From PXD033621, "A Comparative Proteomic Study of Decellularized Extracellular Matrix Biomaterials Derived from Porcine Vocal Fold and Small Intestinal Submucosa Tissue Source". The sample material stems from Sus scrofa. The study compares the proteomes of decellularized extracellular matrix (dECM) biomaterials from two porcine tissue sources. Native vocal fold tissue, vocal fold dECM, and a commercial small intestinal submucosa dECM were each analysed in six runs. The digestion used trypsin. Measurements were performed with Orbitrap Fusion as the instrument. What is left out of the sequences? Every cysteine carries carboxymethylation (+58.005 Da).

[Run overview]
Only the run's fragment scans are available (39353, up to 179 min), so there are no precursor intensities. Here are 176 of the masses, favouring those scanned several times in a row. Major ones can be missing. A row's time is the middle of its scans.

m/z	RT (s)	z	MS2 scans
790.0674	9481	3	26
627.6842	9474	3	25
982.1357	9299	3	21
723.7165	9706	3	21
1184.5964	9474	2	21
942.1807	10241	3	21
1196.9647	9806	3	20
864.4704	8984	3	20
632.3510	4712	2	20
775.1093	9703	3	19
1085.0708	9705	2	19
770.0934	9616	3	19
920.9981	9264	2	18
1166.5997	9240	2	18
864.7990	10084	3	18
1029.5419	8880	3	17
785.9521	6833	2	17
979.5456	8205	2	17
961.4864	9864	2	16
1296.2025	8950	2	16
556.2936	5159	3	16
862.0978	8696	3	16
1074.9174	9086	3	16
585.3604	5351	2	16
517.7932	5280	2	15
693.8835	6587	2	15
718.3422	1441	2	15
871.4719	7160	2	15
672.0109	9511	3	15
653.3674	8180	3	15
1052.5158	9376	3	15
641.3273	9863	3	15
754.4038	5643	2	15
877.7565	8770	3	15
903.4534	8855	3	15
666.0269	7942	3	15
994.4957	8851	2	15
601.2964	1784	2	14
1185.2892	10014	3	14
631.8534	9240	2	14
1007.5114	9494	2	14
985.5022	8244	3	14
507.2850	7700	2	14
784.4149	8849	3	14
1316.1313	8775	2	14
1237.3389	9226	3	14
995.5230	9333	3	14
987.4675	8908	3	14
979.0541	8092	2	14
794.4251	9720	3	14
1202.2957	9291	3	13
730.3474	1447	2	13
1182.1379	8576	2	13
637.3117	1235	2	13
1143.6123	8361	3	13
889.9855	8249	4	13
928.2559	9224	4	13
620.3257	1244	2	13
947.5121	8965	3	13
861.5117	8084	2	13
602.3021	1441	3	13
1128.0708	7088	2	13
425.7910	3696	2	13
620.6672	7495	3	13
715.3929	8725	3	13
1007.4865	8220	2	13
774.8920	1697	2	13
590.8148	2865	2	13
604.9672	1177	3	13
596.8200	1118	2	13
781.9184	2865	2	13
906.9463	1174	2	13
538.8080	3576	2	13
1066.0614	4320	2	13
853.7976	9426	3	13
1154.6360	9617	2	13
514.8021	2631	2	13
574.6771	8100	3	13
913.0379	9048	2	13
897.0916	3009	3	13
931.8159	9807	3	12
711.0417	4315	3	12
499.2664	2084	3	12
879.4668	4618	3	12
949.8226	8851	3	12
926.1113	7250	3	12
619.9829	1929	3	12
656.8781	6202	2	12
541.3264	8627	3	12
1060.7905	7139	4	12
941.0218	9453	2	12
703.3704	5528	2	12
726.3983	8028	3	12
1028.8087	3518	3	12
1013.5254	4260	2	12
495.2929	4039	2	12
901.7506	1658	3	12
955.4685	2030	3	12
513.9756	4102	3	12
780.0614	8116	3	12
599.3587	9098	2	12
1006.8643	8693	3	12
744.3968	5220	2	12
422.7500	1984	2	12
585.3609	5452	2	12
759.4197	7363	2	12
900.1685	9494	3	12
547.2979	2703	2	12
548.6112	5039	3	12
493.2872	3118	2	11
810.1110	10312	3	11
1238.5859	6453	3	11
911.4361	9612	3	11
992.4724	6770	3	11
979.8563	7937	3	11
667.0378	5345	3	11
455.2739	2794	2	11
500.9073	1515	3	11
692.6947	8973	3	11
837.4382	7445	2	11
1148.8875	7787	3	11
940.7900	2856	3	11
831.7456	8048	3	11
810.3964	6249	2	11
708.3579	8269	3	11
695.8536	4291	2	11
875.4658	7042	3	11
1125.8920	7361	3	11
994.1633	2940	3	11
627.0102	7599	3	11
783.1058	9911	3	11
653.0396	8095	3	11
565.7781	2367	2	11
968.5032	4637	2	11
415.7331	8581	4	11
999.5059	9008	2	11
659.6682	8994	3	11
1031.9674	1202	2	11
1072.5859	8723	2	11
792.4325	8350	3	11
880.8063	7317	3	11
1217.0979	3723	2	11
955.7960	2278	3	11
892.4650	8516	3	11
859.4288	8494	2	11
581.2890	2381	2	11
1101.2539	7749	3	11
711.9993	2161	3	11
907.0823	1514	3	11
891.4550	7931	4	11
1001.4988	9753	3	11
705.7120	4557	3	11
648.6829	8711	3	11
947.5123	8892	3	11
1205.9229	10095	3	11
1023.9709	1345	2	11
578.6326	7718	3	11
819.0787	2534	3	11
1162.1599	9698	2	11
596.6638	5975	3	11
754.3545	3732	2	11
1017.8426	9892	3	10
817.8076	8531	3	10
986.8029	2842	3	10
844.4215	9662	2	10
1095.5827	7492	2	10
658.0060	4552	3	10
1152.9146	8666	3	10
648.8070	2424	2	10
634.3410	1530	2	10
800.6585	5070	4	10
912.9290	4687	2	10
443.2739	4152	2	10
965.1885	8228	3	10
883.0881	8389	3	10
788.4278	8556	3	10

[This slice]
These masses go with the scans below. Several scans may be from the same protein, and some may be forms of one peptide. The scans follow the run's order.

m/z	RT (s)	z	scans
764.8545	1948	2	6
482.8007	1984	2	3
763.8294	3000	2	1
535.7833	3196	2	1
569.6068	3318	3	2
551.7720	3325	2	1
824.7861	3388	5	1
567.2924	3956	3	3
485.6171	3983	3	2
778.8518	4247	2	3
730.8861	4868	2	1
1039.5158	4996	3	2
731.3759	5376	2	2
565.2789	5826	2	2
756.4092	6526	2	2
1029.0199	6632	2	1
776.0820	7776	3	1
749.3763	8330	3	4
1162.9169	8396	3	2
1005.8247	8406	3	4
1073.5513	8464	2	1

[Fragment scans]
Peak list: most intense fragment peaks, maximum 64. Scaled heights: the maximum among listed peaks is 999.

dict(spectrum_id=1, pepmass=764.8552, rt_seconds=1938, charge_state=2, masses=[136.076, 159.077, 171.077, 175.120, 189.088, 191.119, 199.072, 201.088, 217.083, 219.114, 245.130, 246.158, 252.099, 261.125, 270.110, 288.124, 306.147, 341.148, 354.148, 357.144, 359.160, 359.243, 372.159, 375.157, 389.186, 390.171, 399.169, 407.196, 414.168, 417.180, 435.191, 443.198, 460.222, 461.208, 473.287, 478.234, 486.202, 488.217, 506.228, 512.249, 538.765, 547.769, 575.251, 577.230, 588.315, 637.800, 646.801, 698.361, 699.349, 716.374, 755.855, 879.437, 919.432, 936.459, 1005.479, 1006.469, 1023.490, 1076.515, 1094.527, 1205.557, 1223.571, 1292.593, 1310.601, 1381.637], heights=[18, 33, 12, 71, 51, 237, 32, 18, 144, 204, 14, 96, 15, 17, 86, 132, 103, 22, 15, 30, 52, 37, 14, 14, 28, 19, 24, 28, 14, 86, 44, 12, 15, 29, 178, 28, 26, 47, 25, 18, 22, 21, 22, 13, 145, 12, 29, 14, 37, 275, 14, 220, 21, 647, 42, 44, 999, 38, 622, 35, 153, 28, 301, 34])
Possible peptides:
  FASEASGYQDNIAR: 0.99
What each peak is:
136.076: Y immonium
159.077: int. AS
175.120: y1
189.088: int. SE-CO
191.119: a2
199.072: int. SE-H2O
201.088: int. EA
217.083: int. SE
219.114: b2
246.158: y2
306.147: b3
359.160: int. ASEA
359.243: y3
407.196: a4
417.180: b4-H2O
435.191: b4
460.222: y8-NH3^2
473.287: y4
478.234: a5
488.217: b5-H2O
506.228: b5
512.249: y9^2
538.765: y10-H2O^2
547.769: y10^2
575.251: b6-H2O
588.315: y5
646.801: y12-H2O^2
698.361: y6-H2O
699.349: y6-NH3
716.374: y6
755.855: precursor-H2O^2
879.437: y7
919.432: y8-NH3
936.459: y8
1005.479: y9-H2O
1006.469: y9-NH3
1023.490: y9
1076.515: y10-H2O
1094.527: y10
1205.557: y11-H2O
1223.571: y11
1292.593: y12-H2O
1310.601: y12
1381.637: y13

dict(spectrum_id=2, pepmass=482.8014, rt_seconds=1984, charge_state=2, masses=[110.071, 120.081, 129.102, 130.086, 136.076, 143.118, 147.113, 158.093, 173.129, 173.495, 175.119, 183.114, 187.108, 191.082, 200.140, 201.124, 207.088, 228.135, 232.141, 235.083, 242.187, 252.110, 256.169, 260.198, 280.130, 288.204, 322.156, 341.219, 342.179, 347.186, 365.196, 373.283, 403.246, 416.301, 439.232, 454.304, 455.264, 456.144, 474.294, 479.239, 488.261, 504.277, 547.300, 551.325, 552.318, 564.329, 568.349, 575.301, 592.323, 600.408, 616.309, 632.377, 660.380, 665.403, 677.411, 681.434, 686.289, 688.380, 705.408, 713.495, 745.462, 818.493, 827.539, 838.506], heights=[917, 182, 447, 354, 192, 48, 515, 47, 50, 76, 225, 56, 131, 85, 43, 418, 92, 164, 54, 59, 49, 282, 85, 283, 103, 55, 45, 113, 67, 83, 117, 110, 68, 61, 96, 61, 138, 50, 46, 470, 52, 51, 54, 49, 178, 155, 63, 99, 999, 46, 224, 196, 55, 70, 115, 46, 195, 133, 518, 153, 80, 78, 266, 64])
Possible peptides:
  HNLNILIK: 0.99
What each peak is:
110.071: H immonium
129.102: y1-H2O
130.086: y1-NH3
147.113: y1
200.140: int. NL-CO
228.135: int. NL
235.083: b2-NH3
242.187: y2-H2O
252.110: b2
260.198: y2
341.219: int. LNI
342.179: int. NLN
347.186: b3-H2O
365.196: b3
373.283: y3
454.304: int. LNIL
455.264: int. NLNI
474.294: precursor-NH3^2
479.239: b4
564.329: a5
575.301: b5-NH3
592.323: b5
600.408: y5
677.411: a6
688.380: b6-NH3
705.408: b6
713.495: y6
818.493: b7
827.539: y7

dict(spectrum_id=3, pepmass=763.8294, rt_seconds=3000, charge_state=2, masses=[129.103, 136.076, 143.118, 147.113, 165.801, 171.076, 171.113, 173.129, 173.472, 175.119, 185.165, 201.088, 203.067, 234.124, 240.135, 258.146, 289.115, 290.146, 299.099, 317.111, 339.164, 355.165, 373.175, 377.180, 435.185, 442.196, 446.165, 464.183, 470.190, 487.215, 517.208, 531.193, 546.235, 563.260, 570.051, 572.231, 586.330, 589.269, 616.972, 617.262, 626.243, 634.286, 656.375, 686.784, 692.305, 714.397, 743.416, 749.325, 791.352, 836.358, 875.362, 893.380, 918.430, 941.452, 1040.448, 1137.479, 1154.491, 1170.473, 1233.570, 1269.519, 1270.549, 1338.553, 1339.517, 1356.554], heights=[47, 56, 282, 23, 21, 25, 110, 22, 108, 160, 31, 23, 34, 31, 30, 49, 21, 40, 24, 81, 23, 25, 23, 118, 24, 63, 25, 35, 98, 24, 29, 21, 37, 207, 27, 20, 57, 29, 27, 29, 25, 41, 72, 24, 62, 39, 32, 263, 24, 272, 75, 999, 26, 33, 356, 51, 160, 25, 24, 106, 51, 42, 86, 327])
Possible peptides:
  AVSDNFGSGEWSDR: 0.99
What each peak is:
143.118: a2
171.113: b2
175.119: y1
203.067: int. SD
240.135: b3-H2O
258.146: b3
290.146: y2
299.099: int. SDN-H2O
317.111: int. SDN
355.165: b4-H2O
373.175: b4
377.180: y3
464.183: int. SDNF
470.190: b5-NH3
487.215: b5
546.235: y4-NH3
563.260: y4
617.262: b6-NH3
634.286: b6
692.305: y5
749.325: y6
836.358: y7
875.362: y8-H2O
893.380: y8
1040.448: y9
1154.491: y10
1269.519: y11
1338.553: y12-H2O
1339.517: y12-NH3
1356.554: y12

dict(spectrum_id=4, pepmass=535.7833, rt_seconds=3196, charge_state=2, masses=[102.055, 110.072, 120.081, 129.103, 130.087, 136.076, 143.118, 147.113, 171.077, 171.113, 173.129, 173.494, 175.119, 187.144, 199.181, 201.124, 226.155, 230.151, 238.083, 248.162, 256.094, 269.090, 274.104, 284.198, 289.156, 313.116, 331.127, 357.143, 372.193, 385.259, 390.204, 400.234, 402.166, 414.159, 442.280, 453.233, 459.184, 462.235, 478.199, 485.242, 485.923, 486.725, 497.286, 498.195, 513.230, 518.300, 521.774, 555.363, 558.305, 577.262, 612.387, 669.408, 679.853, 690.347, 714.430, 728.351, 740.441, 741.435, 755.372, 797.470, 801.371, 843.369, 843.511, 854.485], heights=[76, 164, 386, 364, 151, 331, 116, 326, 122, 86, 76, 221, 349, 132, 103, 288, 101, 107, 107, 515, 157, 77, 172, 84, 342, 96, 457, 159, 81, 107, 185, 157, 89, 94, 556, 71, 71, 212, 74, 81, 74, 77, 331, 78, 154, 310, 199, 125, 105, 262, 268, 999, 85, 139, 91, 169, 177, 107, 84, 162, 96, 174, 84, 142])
Possible peptides:
  [Formyl]-TSGGAGGLGPLR: 0.80
  TS[Formyl]GGAGGLGPLR: 0.05
The fragments leave the site open.
What each peak is, assuming the first:
102.055: a1
175.119: y1
256.094: b3-H2O
274.104: b3
313.116: b4-H2O
331.127: b4
385.259: y3
402.166: b5
442.280: y4
459.184: b6
498.195: b7-H2O
555.363: y5
612.387: y6
669.408: y7
740.441: y8
797.470: y9
854.485: y10

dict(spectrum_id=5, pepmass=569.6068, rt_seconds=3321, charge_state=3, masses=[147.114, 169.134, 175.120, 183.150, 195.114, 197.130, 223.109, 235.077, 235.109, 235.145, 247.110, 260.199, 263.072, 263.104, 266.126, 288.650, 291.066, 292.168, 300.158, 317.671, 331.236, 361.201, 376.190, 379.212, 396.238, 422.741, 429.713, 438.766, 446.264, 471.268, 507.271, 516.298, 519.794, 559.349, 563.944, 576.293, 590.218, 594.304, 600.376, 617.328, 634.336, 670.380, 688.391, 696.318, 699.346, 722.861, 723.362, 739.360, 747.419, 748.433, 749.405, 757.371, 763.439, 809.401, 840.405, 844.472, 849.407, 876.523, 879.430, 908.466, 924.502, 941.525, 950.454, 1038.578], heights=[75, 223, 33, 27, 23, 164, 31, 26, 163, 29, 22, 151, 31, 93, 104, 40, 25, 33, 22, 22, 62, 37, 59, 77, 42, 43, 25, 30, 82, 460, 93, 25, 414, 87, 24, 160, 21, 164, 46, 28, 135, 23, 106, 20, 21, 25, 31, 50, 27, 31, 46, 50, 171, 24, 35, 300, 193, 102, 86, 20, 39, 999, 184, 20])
Possible peptides:
  HQIQSYTCEIDALK: 0.99
What each peak is:
147.114: y1
260.199: y2
266.126: b2
288.650: b5-H2O^2
300.158: int. IDA
331.236: y3
361.201: b3-H2O
379.212: b3
429.713: b7^2
446.264: y4
507.271: b4
559.349: y5
576.293: b5-H2O
594.304: b5
670.380: y6-H2O
688.391: y6
739.360: b6-H2O
757.371: b6
840.405: b7-H2O
849.407: y7
950.454: y8
Probably co-isolated: VPPPLPQFSR [z=2] - y1 175.120, b2 197.130, y5 634.336, y6 747.419, y7 844.472, y8 941.525, y9 1038.578

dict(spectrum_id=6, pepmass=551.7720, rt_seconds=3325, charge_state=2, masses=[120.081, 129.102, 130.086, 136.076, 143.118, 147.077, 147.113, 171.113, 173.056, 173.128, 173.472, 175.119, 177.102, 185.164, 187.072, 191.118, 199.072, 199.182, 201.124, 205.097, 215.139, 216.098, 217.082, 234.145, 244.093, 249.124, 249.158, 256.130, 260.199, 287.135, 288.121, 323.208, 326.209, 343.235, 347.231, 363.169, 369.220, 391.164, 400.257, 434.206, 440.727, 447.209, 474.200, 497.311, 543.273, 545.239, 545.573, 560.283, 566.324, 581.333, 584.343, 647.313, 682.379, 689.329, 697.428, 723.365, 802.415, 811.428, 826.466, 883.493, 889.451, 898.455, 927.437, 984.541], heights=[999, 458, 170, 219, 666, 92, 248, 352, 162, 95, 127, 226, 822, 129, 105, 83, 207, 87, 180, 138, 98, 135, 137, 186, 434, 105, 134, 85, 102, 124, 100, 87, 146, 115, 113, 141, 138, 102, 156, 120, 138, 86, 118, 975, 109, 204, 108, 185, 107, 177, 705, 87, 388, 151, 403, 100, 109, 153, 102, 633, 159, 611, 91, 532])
Possible peptides:
  GFSETSFLSK: 0.99
What each peak is:
120.081: F immonium
129.102: y1-H2O
130.086: y1-NH3
147.113: y1
177.102: a2
205.097: b2
234.145: y2
347.231: y3
440.727: y8-H2O^2
581.333: y5
682.379: y6
811.428: y7
898.455: y8

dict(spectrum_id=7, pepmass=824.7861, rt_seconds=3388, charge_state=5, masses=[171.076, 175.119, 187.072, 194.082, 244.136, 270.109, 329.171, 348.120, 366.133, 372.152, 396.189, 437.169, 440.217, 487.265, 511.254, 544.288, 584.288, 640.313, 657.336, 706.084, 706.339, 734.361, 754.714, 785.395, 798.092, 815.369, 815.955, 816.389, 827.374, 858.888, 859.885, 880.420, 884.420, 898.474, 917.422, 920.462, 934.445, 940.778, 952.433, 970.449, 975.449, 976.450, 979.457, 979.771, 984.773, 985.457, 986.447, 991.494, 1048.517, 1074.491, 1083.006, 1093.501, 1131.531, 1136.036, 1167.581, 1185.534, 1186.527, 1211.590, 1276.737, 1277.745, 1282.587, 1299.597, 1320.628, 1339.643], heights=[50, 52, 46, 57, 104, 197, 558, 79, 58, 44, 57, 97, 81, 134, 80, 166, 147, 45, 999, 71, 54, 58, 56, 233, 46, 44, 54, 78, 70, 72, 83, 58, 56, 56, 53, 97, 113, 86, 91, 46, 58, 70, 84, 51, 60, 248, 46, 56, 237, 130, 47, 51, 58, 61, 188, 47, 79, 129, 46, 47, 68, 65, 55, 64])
Possible peptides: no peptide assigned

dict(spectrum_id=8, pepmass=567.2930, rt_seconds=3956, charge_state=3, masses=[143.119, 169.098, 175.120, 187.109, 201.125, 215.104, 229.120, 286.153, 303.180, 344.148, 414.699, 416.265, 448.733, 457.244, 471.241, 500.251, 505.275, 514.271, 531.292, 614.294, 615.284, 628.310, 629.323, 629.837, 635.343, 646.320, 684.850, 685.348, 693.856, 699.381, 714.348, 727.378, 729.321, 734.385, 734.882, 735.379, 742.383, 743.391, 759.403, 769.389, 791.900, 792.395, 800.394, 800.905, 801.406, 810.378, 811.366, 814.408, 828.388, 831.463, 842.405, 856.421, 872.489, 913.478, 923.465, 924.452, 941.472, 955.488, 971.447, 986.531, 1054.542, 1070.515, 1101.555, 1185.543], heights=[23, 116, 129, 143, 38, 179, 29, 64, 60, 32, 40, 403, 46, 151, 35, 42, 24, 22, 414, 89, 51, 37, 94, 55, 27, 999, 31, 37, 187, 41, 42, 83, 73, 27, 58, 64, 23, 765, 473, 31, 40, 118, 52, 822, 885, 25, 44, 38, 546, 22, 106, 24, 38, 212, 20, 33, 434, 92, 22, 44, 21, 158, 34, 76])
Possible peptides:
  VDVERDNLLDDLQR: 0.99
What each peak is:
175.120: y1
187.109: a2
201.125: int. VE-CO
215.104: b2
229.120: int. VE
286.153: y2-NH3
303.180: y2
344.148: int. DVE
414.699: b7^2
416.265: y3
471.241: b8^2
500.251: int. DVER
531.292: y4
628.310: y5-H2O
646.320: y5
684.850: y11-H2O^2
685.348: y11-NH3^2
693.856: y11^2
714.348: b6
734.385: y12-H2O^2
734.882: y12-NH3^2
735.379: y12-NH3^2 13C
742.383: y6-NH3
743.391: y12^2
759.403: y6
791.900: y13-H2O^2
792.395: y13-NH3^2
800.394: a7
800.905: y13^2
801.406: y13^2 13C
810.378: b7-H2O
811.366: b7-NH3
828.388: b7
872.489: y7
913.478: a8
923.465: b8-H2O
924.452: b8-NH3
941.472: b8
986.531: y8
1101.555: y9

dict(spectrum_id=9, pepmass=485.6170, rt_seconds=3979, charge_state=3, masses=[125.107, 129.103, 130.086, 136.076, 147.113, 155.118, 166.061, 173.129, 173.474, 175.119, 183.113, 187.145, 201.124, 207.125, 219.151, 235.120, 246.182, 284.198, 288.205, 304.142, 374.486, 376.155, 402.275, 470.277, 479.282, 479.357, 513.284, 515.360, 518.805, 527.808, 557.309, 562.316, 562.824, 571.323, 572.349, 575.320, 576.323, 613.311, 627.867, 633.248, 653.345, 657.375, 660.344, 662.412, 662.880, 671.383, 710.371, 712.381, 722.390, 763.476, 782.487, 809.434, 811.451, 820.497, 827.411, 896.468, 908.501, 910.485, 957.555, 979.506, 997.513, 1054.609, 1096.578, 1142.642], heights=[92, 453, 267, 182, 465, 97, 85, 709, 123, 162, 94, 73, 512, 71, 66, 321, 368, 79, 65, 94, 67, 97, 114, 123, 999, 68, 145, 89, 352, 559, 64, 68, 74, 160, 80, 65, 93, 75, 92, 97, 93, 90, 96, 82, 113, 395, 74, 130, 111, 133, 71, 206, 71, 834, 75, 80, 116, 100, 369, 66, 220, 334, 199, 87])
Possible peptides:
  LSLSPHGTFLGVVK: 0.99
What each peak is:
129.103: y1-H2O
130.086: y1-NH3
147.113: y1
173.129: y3^2
183.113: b2-H2O
201.124: b2
207.125: int. PH-CO
235.120: int. PH
246.182: y2
402.275: y4
470.277: y9-H2O^2
479.282: y9^2
515.360: y5
518.805: y10-H2O^2
527.808: y10^2
562.316: y11-H2O^2
571.323: y11^2
627.867: y12^2
653.345: int. PHGTFL
671.383: y13^2
763.476: y7
820.497: y8
957.555: y9
1054.609: y10

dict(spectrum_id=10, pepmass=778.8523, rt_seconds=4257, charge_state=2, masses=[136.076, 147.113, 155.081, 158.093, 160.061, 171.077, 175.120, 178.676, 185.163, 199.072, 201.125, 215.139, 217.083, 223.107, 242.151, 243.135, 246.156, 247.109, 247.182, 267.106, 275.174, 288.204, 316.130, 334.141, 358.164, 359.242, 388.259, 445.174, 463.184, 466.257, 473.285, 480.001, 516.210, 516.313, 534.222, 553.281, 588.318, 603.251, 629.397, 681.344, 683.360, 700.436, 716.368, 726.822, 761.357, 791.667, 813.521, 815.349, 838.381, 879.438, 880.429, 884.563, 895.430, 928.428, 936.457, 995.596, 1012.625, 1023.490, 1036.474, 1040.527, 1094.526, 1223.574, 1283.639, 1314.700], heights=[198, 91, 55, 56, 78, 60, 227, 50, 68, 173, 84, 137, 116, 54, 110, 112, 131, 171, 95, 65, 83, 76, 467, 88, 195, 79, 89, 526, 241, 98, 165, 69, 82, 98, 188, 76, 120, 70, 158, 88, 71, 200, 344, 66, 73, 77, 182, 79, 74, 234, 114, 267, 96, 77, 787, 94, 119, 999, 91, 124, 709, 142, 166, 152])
Against scan 1, this peptide measures about 27.99 Da heavier. The peaks in common include scan 1's y4, y5, y6, y7, y8, y9, y10 and y11. Moved by the same mass: scan 1's b2 to 247.109, b3 to 334.141, b4 to 463.184, b5 to 534.222.
Possible peptides:
  [Formyl]-FASEASGYQDNIAR: 0.85
What each peak is:
136.076: Y immonium
158.093: y1-NH3
175.120: y1
199.072: int. SE-H2O
217.083: int. SE
246.156: y2
247.109: b2
316.130: b3-H2O
334.141: b3
359.242: y3
445.174: b4-H2O
463.184: b4
473.285: y4
516.210: b5-H2O
534.222: b5
588.318: y5
716.368: y6
879.438: y7
936.457: y8
1023.490: y9
1094.526: y10
1223.574: y11

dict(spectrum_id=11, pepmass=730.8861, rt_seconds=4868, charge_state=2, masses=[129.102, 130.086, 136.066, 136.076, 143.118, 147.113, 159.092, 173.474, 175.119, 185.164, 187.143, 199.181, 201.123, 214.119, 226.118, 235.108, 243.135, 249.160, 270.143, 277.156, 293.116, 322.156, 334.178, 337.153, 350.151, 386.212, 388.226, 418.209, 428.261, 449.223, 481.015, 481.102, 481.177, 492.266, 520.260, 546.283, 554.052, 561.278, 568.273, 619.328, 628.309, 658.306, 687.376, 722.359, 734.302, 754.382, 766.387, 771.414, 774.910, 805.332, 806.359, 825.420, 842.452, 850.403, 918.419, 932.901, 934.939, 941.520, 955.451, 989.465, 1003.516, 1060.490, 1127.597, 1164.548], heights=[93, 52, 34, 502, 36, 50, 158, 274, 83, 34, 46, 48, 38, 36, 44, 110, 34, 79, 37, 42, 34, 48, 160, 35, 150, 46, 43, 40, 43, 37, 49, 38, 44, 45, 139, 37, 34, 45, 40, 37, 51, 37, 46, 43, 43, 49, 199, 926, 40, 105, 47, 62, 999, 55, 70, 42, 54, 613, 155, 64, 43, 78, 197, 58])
Possible peptides:
  GLYWVAPLNTNGR: 0.99
What each peak is:
136.076: Y immonium
143.118: a2
159.092: W immonium
175.119: y1
249.160: int. LY-CO
277.156: int. LY
322.156: int. YW-CO
334.178: b3
350.151: int. YW
386.212: y7^2
449.223: int. YWV
492.266: a4
520.260: b4
561.278: y5
619.328: b5
754.382: y7-NH3
771.414: y7
825.420: y8-NH3
842.452: y8
941.520: y9
1127.597: y10

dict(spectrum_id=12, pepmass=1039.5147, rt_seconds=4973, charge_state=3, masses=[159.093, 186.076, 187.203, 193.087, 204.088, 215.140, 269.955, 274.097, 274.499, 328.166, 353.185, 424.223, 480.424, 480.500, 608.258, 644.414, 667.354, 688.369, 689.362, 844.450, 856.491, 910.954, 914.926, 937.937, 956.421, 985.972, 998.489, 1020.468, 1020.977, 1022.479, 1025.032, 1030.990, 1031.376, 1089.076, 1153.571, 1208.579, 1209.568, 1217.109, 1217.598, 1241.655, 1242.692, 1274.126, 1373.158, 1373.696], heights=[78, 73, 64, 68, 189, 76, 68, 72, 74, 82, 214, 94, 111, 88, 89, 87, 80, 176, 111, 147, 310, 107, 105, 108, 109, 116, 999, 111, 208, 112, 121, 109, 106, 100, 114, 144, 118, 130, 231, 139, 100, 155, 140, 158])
Possible peptides:
  ELQAQLQEQ[Deamidated]QVQVEMDM[Oxidation]SKPDLTAALR: 0.35
  ELQAQLQEQQ[Deamidated]VQVEMDM[Oxidation]SKPDLTAALR: 0.30
  ELQAQLQ[Deamidated]EQQVQVEMDM[Oxidation]SKPDLTAALR: 0.05
  ELQAQLQEQ[Deamidated]QVQVEM[Oxidation]DMSKPDLTAALR: 0.05
The fragments leave the site open.
What each peak is, assuming the first:
215.140: a2
328.166: int. QAQ
353.185: b3-H2O
424.223: b4-H2O
644.414: y6
667.354: y12^2
856.491: y8
910.954: y16^2
1153.571: y20^2
1208.579: y21-H2O^2
1217.598: y21^2
1274.126: y22^2
1373.696: y24^2

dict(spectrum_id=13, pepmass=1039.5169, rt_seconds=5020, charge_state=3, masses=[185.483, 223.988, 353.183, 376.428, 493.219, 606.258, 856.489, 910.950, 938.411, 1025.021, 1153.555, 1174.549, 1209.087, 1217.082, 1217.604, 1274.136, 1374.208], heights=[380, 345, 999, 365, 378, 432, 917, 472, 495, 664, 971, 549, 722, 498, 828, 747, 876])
Possible peptides:
  ELQAQLQEQQ[Deamidated]VQVEMDM[Oxidation]SKPDLTAALR: 0.25
  ELQAQLQEQQ[Deamidated]VQVEM[Oxidation]DMSKPDLTAALR: 0.20
  ELQAQLQEQ[Deamidated]QVQVEM[Oxidation]DMSKPDLTAALR: 0.05
The fragments leave the site open.
What each peak is, assuming the first:
353.183: b3-H2O
856.489: y8
910.950: y16^2
1025.021: y18^2
1153.555: y20^2
1209.087: y21-NH3^2
1217.604: y21^2
1274.136: y22^2

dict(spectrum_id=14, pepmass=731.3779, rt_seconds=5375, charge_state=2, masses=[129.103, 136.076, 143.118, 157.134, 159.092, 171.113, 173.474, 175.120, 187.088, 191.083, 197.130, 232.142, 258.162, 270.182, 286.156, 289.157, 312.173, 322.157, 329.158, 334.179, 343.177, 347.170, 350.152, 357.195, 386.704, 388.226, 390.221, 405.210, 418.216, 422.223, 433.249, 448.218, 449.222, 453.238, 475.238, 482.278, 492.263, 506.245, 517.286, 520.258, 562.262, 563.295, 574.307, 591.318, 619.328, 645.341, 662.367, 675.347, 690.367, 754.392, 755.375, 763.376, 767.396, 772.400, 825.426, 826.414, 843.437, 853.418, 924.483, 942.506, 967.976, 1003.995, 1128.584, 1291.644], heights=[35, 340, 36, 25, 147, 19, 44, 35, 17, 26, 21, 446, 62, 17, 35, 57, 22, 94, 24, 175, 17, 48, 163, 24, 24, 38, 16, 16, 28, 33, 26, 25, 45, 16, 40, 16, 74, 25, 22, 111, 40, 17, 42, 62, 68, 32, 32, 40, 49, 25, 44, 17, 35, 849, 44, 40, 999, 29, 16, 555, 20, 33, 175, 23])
Compared with scan 11, the neutral mass is about 0.98 Da heavier. The peaks in common include scan 11's b3, b4, b5 and y1. Moved by the same mass, divided by the ion's charge: that scan's y5 to 562.262, y7 to 772.400, y7^2 to 386.704, y8 to 843.437, y9 to 942.506.
Possible peptides:
  GLYWVAPLNTN[Deamidated]GR: 0.99
What each peak is:
136.076: Y immonium
143.118: a2
159.092: W immonium
171.113: b2
175.120: y1
232.142: y2
258.162: int. WV-CO
286.156: int. WV
322.157: int. YW-CO
329.158: y3-H2O
334.179: b3
347.170: y3
350.152: int. YW
357.195: int. WVA
386.704: y7^2
422.223: y8^2
448.218: y4
449.222: int. YWV
492.263: a4
520.258: b4
562.262: y5
619.328: b5
662.367: a6
675.347: y6
690.367: b6
754.392: y7-H2O
755.375: y7-NH3
772.400: y7
825.426: y8-H2O
826.414: y8-NH3
843.437: y8
942.506: y9
1128.584: y10
1291.644: y11

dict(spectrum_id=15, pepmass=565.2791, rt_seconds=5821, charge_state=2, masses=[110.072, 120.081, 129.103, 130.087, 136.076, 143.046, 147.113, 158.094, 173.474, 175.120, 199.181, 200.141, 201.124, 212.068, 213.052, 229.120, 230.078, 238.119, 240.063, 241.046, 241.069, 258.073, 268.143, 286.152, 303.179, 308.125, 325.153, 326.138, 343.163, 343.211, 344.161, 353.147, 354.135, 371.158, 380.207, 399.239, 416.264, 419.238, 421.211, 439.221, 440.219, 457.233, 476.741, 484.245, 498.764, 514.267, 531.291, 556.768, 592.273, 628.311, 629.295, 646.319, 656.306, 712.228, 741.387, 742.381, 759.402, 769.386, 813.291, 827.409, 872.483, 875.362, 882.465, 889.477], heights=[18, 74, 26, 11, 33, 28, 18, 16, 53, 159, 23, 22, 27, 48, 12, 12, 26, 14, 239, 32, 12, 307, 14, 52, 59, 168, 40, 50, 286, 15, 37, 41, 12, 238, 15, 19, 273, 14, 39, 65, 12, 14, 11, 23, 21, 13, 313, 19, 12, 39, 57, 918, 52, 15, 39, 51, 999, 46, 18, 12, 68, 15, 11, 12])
Compared with scan 8, the neutral mass is about 570.31 Da lighter. Recurring here: scan 8's y1, y2, y3, y4, y5, y6 and y7. Moved by the same mass: that scan's b7 to 258.073 (b2 here), b8 to 371.158 (b3 here).
Possible peptides:
  [Formyl]-DNLLDDLQR: 0.80
What each peak is:
158.094: y1-NH3
175.120: y1
201.124: int. LD-CO
229.120: int. LD
230.078: a2
240.063: b2-H2O
241.046: b2-NH3
258.073: b2
286.152: y2-NH3
303.179: y2
343.163: a3
353.147: b3-H2O
354.135: b3-NH3
371.158: b3
380.207: y6^2
399.239: y3-NH3
416.264: y3
457.233: int. LLDD
484.245: b4
514.267: y4-NH3
531.291: y4
556.768: precursor-NH3^2
628.311: y5-H2O
629.295: y5-NH3
646.319: y5
741.387: y6-H2O
742.381: y6-NH3
759.402: y6
872.483: y7

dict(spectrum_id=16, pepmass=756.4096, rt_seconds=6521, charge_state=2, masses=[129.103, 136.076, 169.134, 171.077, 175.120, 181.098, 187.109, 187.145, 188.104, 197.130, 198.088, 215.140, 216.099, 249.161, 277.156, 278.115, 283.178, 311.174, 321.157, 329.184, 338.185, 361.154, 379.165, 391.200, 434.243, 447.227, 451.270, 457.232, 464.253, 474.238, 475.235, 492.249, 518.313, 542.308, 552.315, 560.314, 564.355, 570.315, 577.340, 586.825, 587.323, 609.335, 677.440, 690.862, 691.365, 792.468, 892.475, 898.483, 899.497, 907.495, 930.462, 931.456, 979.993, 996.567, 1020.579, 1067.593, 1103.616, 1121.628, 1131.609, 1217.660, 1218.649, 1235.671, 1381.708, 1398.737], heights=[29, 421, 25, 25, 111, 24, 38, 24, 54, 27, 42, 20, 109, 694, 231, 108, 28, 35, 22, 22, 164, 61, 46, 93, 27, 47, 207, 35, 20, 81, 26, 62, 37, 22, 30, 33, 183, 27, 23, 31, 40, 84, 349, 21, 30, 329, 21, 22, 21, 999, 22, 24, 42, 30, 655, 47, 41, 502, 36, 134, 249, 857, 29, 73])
Possible peptides:
  LYNTLDDLLLYR: 0.99
What each peak is:
136.076: Y immonium
175.120: y1
187.145: int. TL-CO
188.104: int. NT-CO
197.130: int. TL-H2O
198.088: int. NT-H2O
215.140: int. TL
216.099: int. NT
249.161: a2
277.156: b2
278.115: int. YN
311.174: int. NTL-H2O
321.157: y2-NH3
329.184: int. NTL
338.185: y2
361.154: int. YNT-H2O
379.165: int. YNT
391.200: b3
434.243: y3-NH3
451.270: y3
457.232: int. LDDL
464.253: a4
474.238: b4-H2O
492.249: b4
552.315: y9-H2O^2
564.355: y4
587.323: b5-H2O
609.335: y10-H2O^2
677.440: y5
690.862: y11-H2O^2
691.365: y11-NH3^2
792.468: y6
907.495: y7
930.462: b8-H2O
931.456: b8-NH3
1020.579: y8
1103.616: y9-H2O
1121.628: y9
1217.660: y10-H2O
1218.649: y10-NH3
1235.671: y10
1381.708: y11-NH3
1398.737: y11

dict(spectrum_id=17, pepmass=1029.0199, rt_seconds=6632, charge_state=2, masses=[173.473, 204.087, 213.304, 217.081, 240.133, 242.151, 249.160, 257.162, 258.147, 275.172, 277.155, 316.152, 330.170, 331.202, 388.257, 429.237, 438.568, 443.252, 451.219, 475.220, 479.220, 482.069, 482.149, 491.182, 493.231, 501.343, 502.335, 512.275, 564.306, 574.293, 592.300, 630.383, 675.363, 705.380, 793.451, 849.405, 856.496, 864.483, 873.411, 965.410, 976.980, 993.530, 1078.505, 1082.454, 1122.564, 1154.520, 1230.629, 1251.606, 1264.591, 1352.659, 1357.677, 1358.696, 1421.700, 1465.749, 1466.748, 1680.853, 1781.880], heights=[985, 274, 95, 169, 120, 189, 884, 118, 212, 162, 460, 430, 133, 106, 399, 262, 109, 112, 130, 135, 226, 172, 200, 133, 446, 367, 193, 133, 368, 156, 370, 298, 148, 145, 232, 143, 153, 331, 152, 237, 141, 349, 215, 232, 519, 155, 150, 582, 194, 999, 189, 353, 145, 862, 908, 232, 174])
Possible peptides:
  YITDVLTEEEAYEILQK: 0.99
What each peak is:
217.081: int. TD
242.151: int. LQ
249.160: a2
257.162: y2-H2O
258.147: y2-NH3
275.172: y2
277.155: b2
316.152: int. TDV
388.257: y3
429.237: int. ITDV
443.252: int. VLTE
475.220: b4-H2O
493.231: b4
501.343: y4
564.306: a5
574.293: b5-H2O
592.300: b5
630.383: y5
705.380: b6
793.451: y6
864.483: y7
993.530: y8
1122.564: y9
1251.606: y10
1264.591: b11
1352.659: y11
1465.749: y12
1466.748: y12 13C

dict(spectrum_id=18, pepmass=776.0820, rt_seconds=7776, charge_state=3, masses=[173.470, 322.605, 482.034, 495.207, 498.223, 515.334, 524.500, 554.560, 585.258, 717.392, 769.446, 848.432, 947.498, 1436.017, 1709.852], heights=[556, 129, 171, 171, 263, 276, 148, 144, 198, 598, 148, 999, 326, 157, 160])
Possible peptides:
  LVEAGIVSPGDLDLVMSDGLGLR: 0.60
What each peak is:
498.223: int. PGDLD
515.334: y5
717.392: y7
769.446: b8
848.432: y8
947.498: y9

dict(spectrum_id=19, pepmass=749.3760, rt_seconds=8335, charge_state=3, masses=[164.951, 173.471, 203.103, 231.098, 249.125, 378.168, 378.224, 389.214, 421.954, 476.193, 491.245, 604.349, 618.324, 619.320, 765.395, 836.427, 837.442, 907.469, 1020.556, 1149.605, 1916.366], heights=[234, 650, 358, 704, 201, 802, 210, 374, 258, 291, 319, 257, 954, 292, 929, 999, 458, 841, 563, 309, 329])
Possible peptides:
  TEFLIFMNTELAAFTQNQK: 0.99
What each peak is:
203.103: a2
231.098: b2
249.125: int. FT
378.168: b3
389.214: y3
491.245: b4
604.349: b5
618.324: y5
765.395: y6
836.427: y7
907.469: y8
1020.556: y9
1149.605: y10

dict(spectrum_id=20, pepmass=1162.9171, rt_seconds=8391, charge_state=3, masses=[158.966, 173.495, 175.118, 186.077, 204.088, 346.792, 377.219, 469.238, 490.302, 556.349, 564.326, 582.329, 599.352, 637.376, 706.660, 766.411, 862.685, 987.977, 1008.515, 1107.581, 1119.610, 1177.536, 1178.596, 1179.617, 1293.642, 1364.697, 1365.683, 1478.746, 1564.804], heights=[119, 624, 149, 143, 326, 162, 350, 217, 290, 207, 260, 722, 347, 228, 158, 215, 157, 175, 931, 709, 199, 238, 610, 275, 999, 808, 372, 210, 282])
Possible peptides:
  LGATR[Deamidated]VPSSSYGAGELLDFSLADAVNQEFLTTR: 0.90
What each peak is:
175.118: y1
377.219: y3
490.302: y4
582.329: b6-NH3
599.352: b6
637.376: y5
766.411: y6
1008.515: y8
1107.581: y9
1178.596: y10
1293.642: y11
1364.697: y12
1564.804: y14

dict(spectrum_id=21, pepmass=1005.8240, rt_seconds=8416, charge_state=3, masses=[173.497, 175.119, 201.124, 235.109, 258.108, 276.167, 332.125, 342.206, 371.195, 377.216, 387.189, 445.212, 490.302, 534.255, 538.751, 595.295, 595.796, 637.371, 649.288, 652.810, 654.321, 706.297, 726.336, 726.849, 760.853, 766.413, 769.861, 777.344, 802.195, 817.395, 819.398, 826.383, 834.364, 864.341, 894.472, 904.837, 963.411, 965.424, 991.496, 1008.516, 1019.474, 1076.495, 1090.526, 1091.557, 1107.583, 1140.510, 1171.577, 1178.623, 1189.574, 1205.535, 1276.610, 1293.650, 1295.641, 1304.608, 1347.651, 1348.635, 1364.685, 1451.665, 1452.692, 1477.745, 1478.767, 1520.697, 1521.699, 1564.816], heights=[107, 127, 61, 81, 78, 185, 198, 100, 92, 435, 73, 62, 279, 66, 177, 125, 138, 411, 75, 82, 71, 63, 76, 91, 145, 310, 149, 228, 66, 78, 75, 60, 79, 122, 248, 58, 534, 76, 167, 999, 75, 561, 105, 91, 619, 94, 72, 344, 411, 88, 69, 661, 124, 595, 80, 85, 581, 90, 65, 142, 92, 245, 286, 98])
Against scan 20, this peptide measures about 471.28 Da lighter. Shared peaks include scan 20's y4, y5, y6, y8, y9, y11, y12 and y14.
Possible peptides:
  VPSSS[Formyl]YGAGELLDFSLADAVNQEFLTTR: 0.65
  VPS[Formyl]SSYGAGELLDFSLADAVNQEFLTTR: 0.10
  VPSS[Formyl]SYGAGELLDFSLADAVNQEFLTTR: 0.10
The fragments leave the site open.
What each peak is, assuming the first:
175.119: y1
201.124: int. SL
235.109: int. FS
258.108: int. QE
276.167: y2
342.206: int. LLD
371.195: b4
377.216: y3
387.189: int. SLAD
490.302: y4
637.371: y5
649.288: b6
766.413: y6
777.344: b8
834.364: b9
894.472: y7
963.411: b10
991.496: y8-NH3
1008.516: y8
1076.495: b11
1091.557: y19^2
1107.583: y9
1171.577: b12-H2O
1178.623: y10
1189.574: b12
1276.610: a13
1293.650: y11
1304.608: b13
1347.651: y12-NH3
1364.685: y12
1451.665: b14
1520.697: b15-H2O
1521.699: b15-H2O 13C
1564.816: y14

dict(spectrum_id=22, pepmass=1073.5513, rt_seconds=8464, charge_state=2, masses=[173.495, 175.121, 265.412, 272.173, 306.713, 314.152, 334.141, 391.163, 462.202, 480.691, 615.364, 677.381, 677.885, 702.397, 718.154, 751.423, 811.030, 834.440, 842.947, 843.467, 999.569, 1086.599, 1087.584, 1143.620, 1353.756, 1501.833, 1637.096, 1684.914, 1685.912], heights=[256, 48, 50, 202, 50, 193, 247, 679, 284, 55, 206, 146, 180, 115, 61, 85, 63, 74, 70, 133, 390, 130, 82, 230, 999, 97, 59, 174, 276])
Possible peptides:
  [Formyl]-TFGGAPSFPLGSPLSSPVFPR: 0.90
What each peak is:
175.121: y1
272.173: y2
334.141: b3
391.163: b4
462.202: b5
615.364: y5
677.381: y13^2
677.885: y13^2 13C
702.397: y6
834.440: y16-NH3^2
999.569: y9
1086.599: y10
1143.620: y11
1353.756: y13
1684.914: y16
1685.912: y16 13C

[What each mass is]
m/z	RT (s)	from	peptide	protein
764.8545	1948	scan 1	FASEASGYQDNIAR	DES
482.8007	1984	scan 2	HNLNILIK	SLA class II histocompatibility antigen, DQ haplotype D alpha chain (P15981)
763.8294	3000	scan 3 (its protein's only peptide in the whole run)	AVSDNFGSGEWSDR	TMBIM1 (rests on one peptide)
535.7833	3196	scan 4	[Formyl]-TSGGAGGLGPLR (site uncertain)	DES
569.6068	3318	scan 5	HQIQSYTCEIDALK	DES
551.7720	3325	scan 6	GFSETSFLSK	SLA class II histocompatibility antigen, DQ haplotype D alpha chain (P15981)
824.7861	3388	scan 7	unknown	-
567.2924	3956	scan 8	VDVERDNLLDDLQR	DES
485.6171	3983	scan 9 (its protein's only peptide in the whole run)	LSLSPHGTFLGVVK	TNFSF13 (rests on one peptide)
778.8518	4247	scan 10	[Formyl]-FASEASGYQDNIAR	DES
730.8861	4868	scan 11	GLYWVAPLNTNGR	Olfactomedin 4 (A0A8D1XEM5)
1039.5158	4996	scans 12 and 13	ELQAQLQEQ[Deamidated]QVQVEMDM[Oxidation]SKPDLTAALR (only a guess)	DES, if the peptide is right
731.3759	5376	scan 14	GLYWVAPLNTN[Deamidated]GR	Olfactomedin 4 (A0A8D1XEM5)
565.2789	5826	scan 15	[Formyl]-DNLLDDLQR (uncertain)	DES, if the peptide is right
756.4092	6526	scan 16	LYNTLDDLLLYR	Olfactomedin 4 (A0A8D1XEM5)
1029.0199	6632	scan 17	YITDVLTEEEAYEILQK	L-fuconate dehydratase (A0A8D0X955)
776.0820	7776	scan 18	LVEAGIVSPGDLDLVMSDGLGLR (uncertain)	a variant or close relative of CRYL1, if the peptide is right
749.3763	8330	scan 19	TEFLIFMNTELAAFTQNQK	S100A11
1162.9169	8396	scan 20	LGATR[Deamidated]VPSSSYGAGELLDFSLADAVNQEFLTTR	DES
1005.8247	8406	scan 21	VPSSS[Formyl]YGAGELLDFSLADAVNQEFLTTR (site uncertain)	DES
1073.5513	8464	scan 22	[Formyl]-TFGGAPSFPLGSPLSSPVFPR	DES

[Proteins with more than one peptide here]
- Scans 1, 4, 5, 8, 10, 20, 21 and 22: 7 peptides of Desmin (DES, P02540). These scans cover residues 17-37, 59-70, 74-106, 177-190, 327-340 and 357-370 of its 471 residues. Scans 12, 13 and 15 may belong here too.
- Scans 2 and 6: 2 peptides of SLA class II histocompatibility antigen, DQ haplotype D alpha chain (P15981). These scans cover residues 94-101 and 157-166 of its 255 residues.
- Scans 11, 14 and 16: 2 peptides of Olfactomedin 4 (A0A8D1XEM5). These scans cover residues 266-278 and 285-296 of its 488 residues.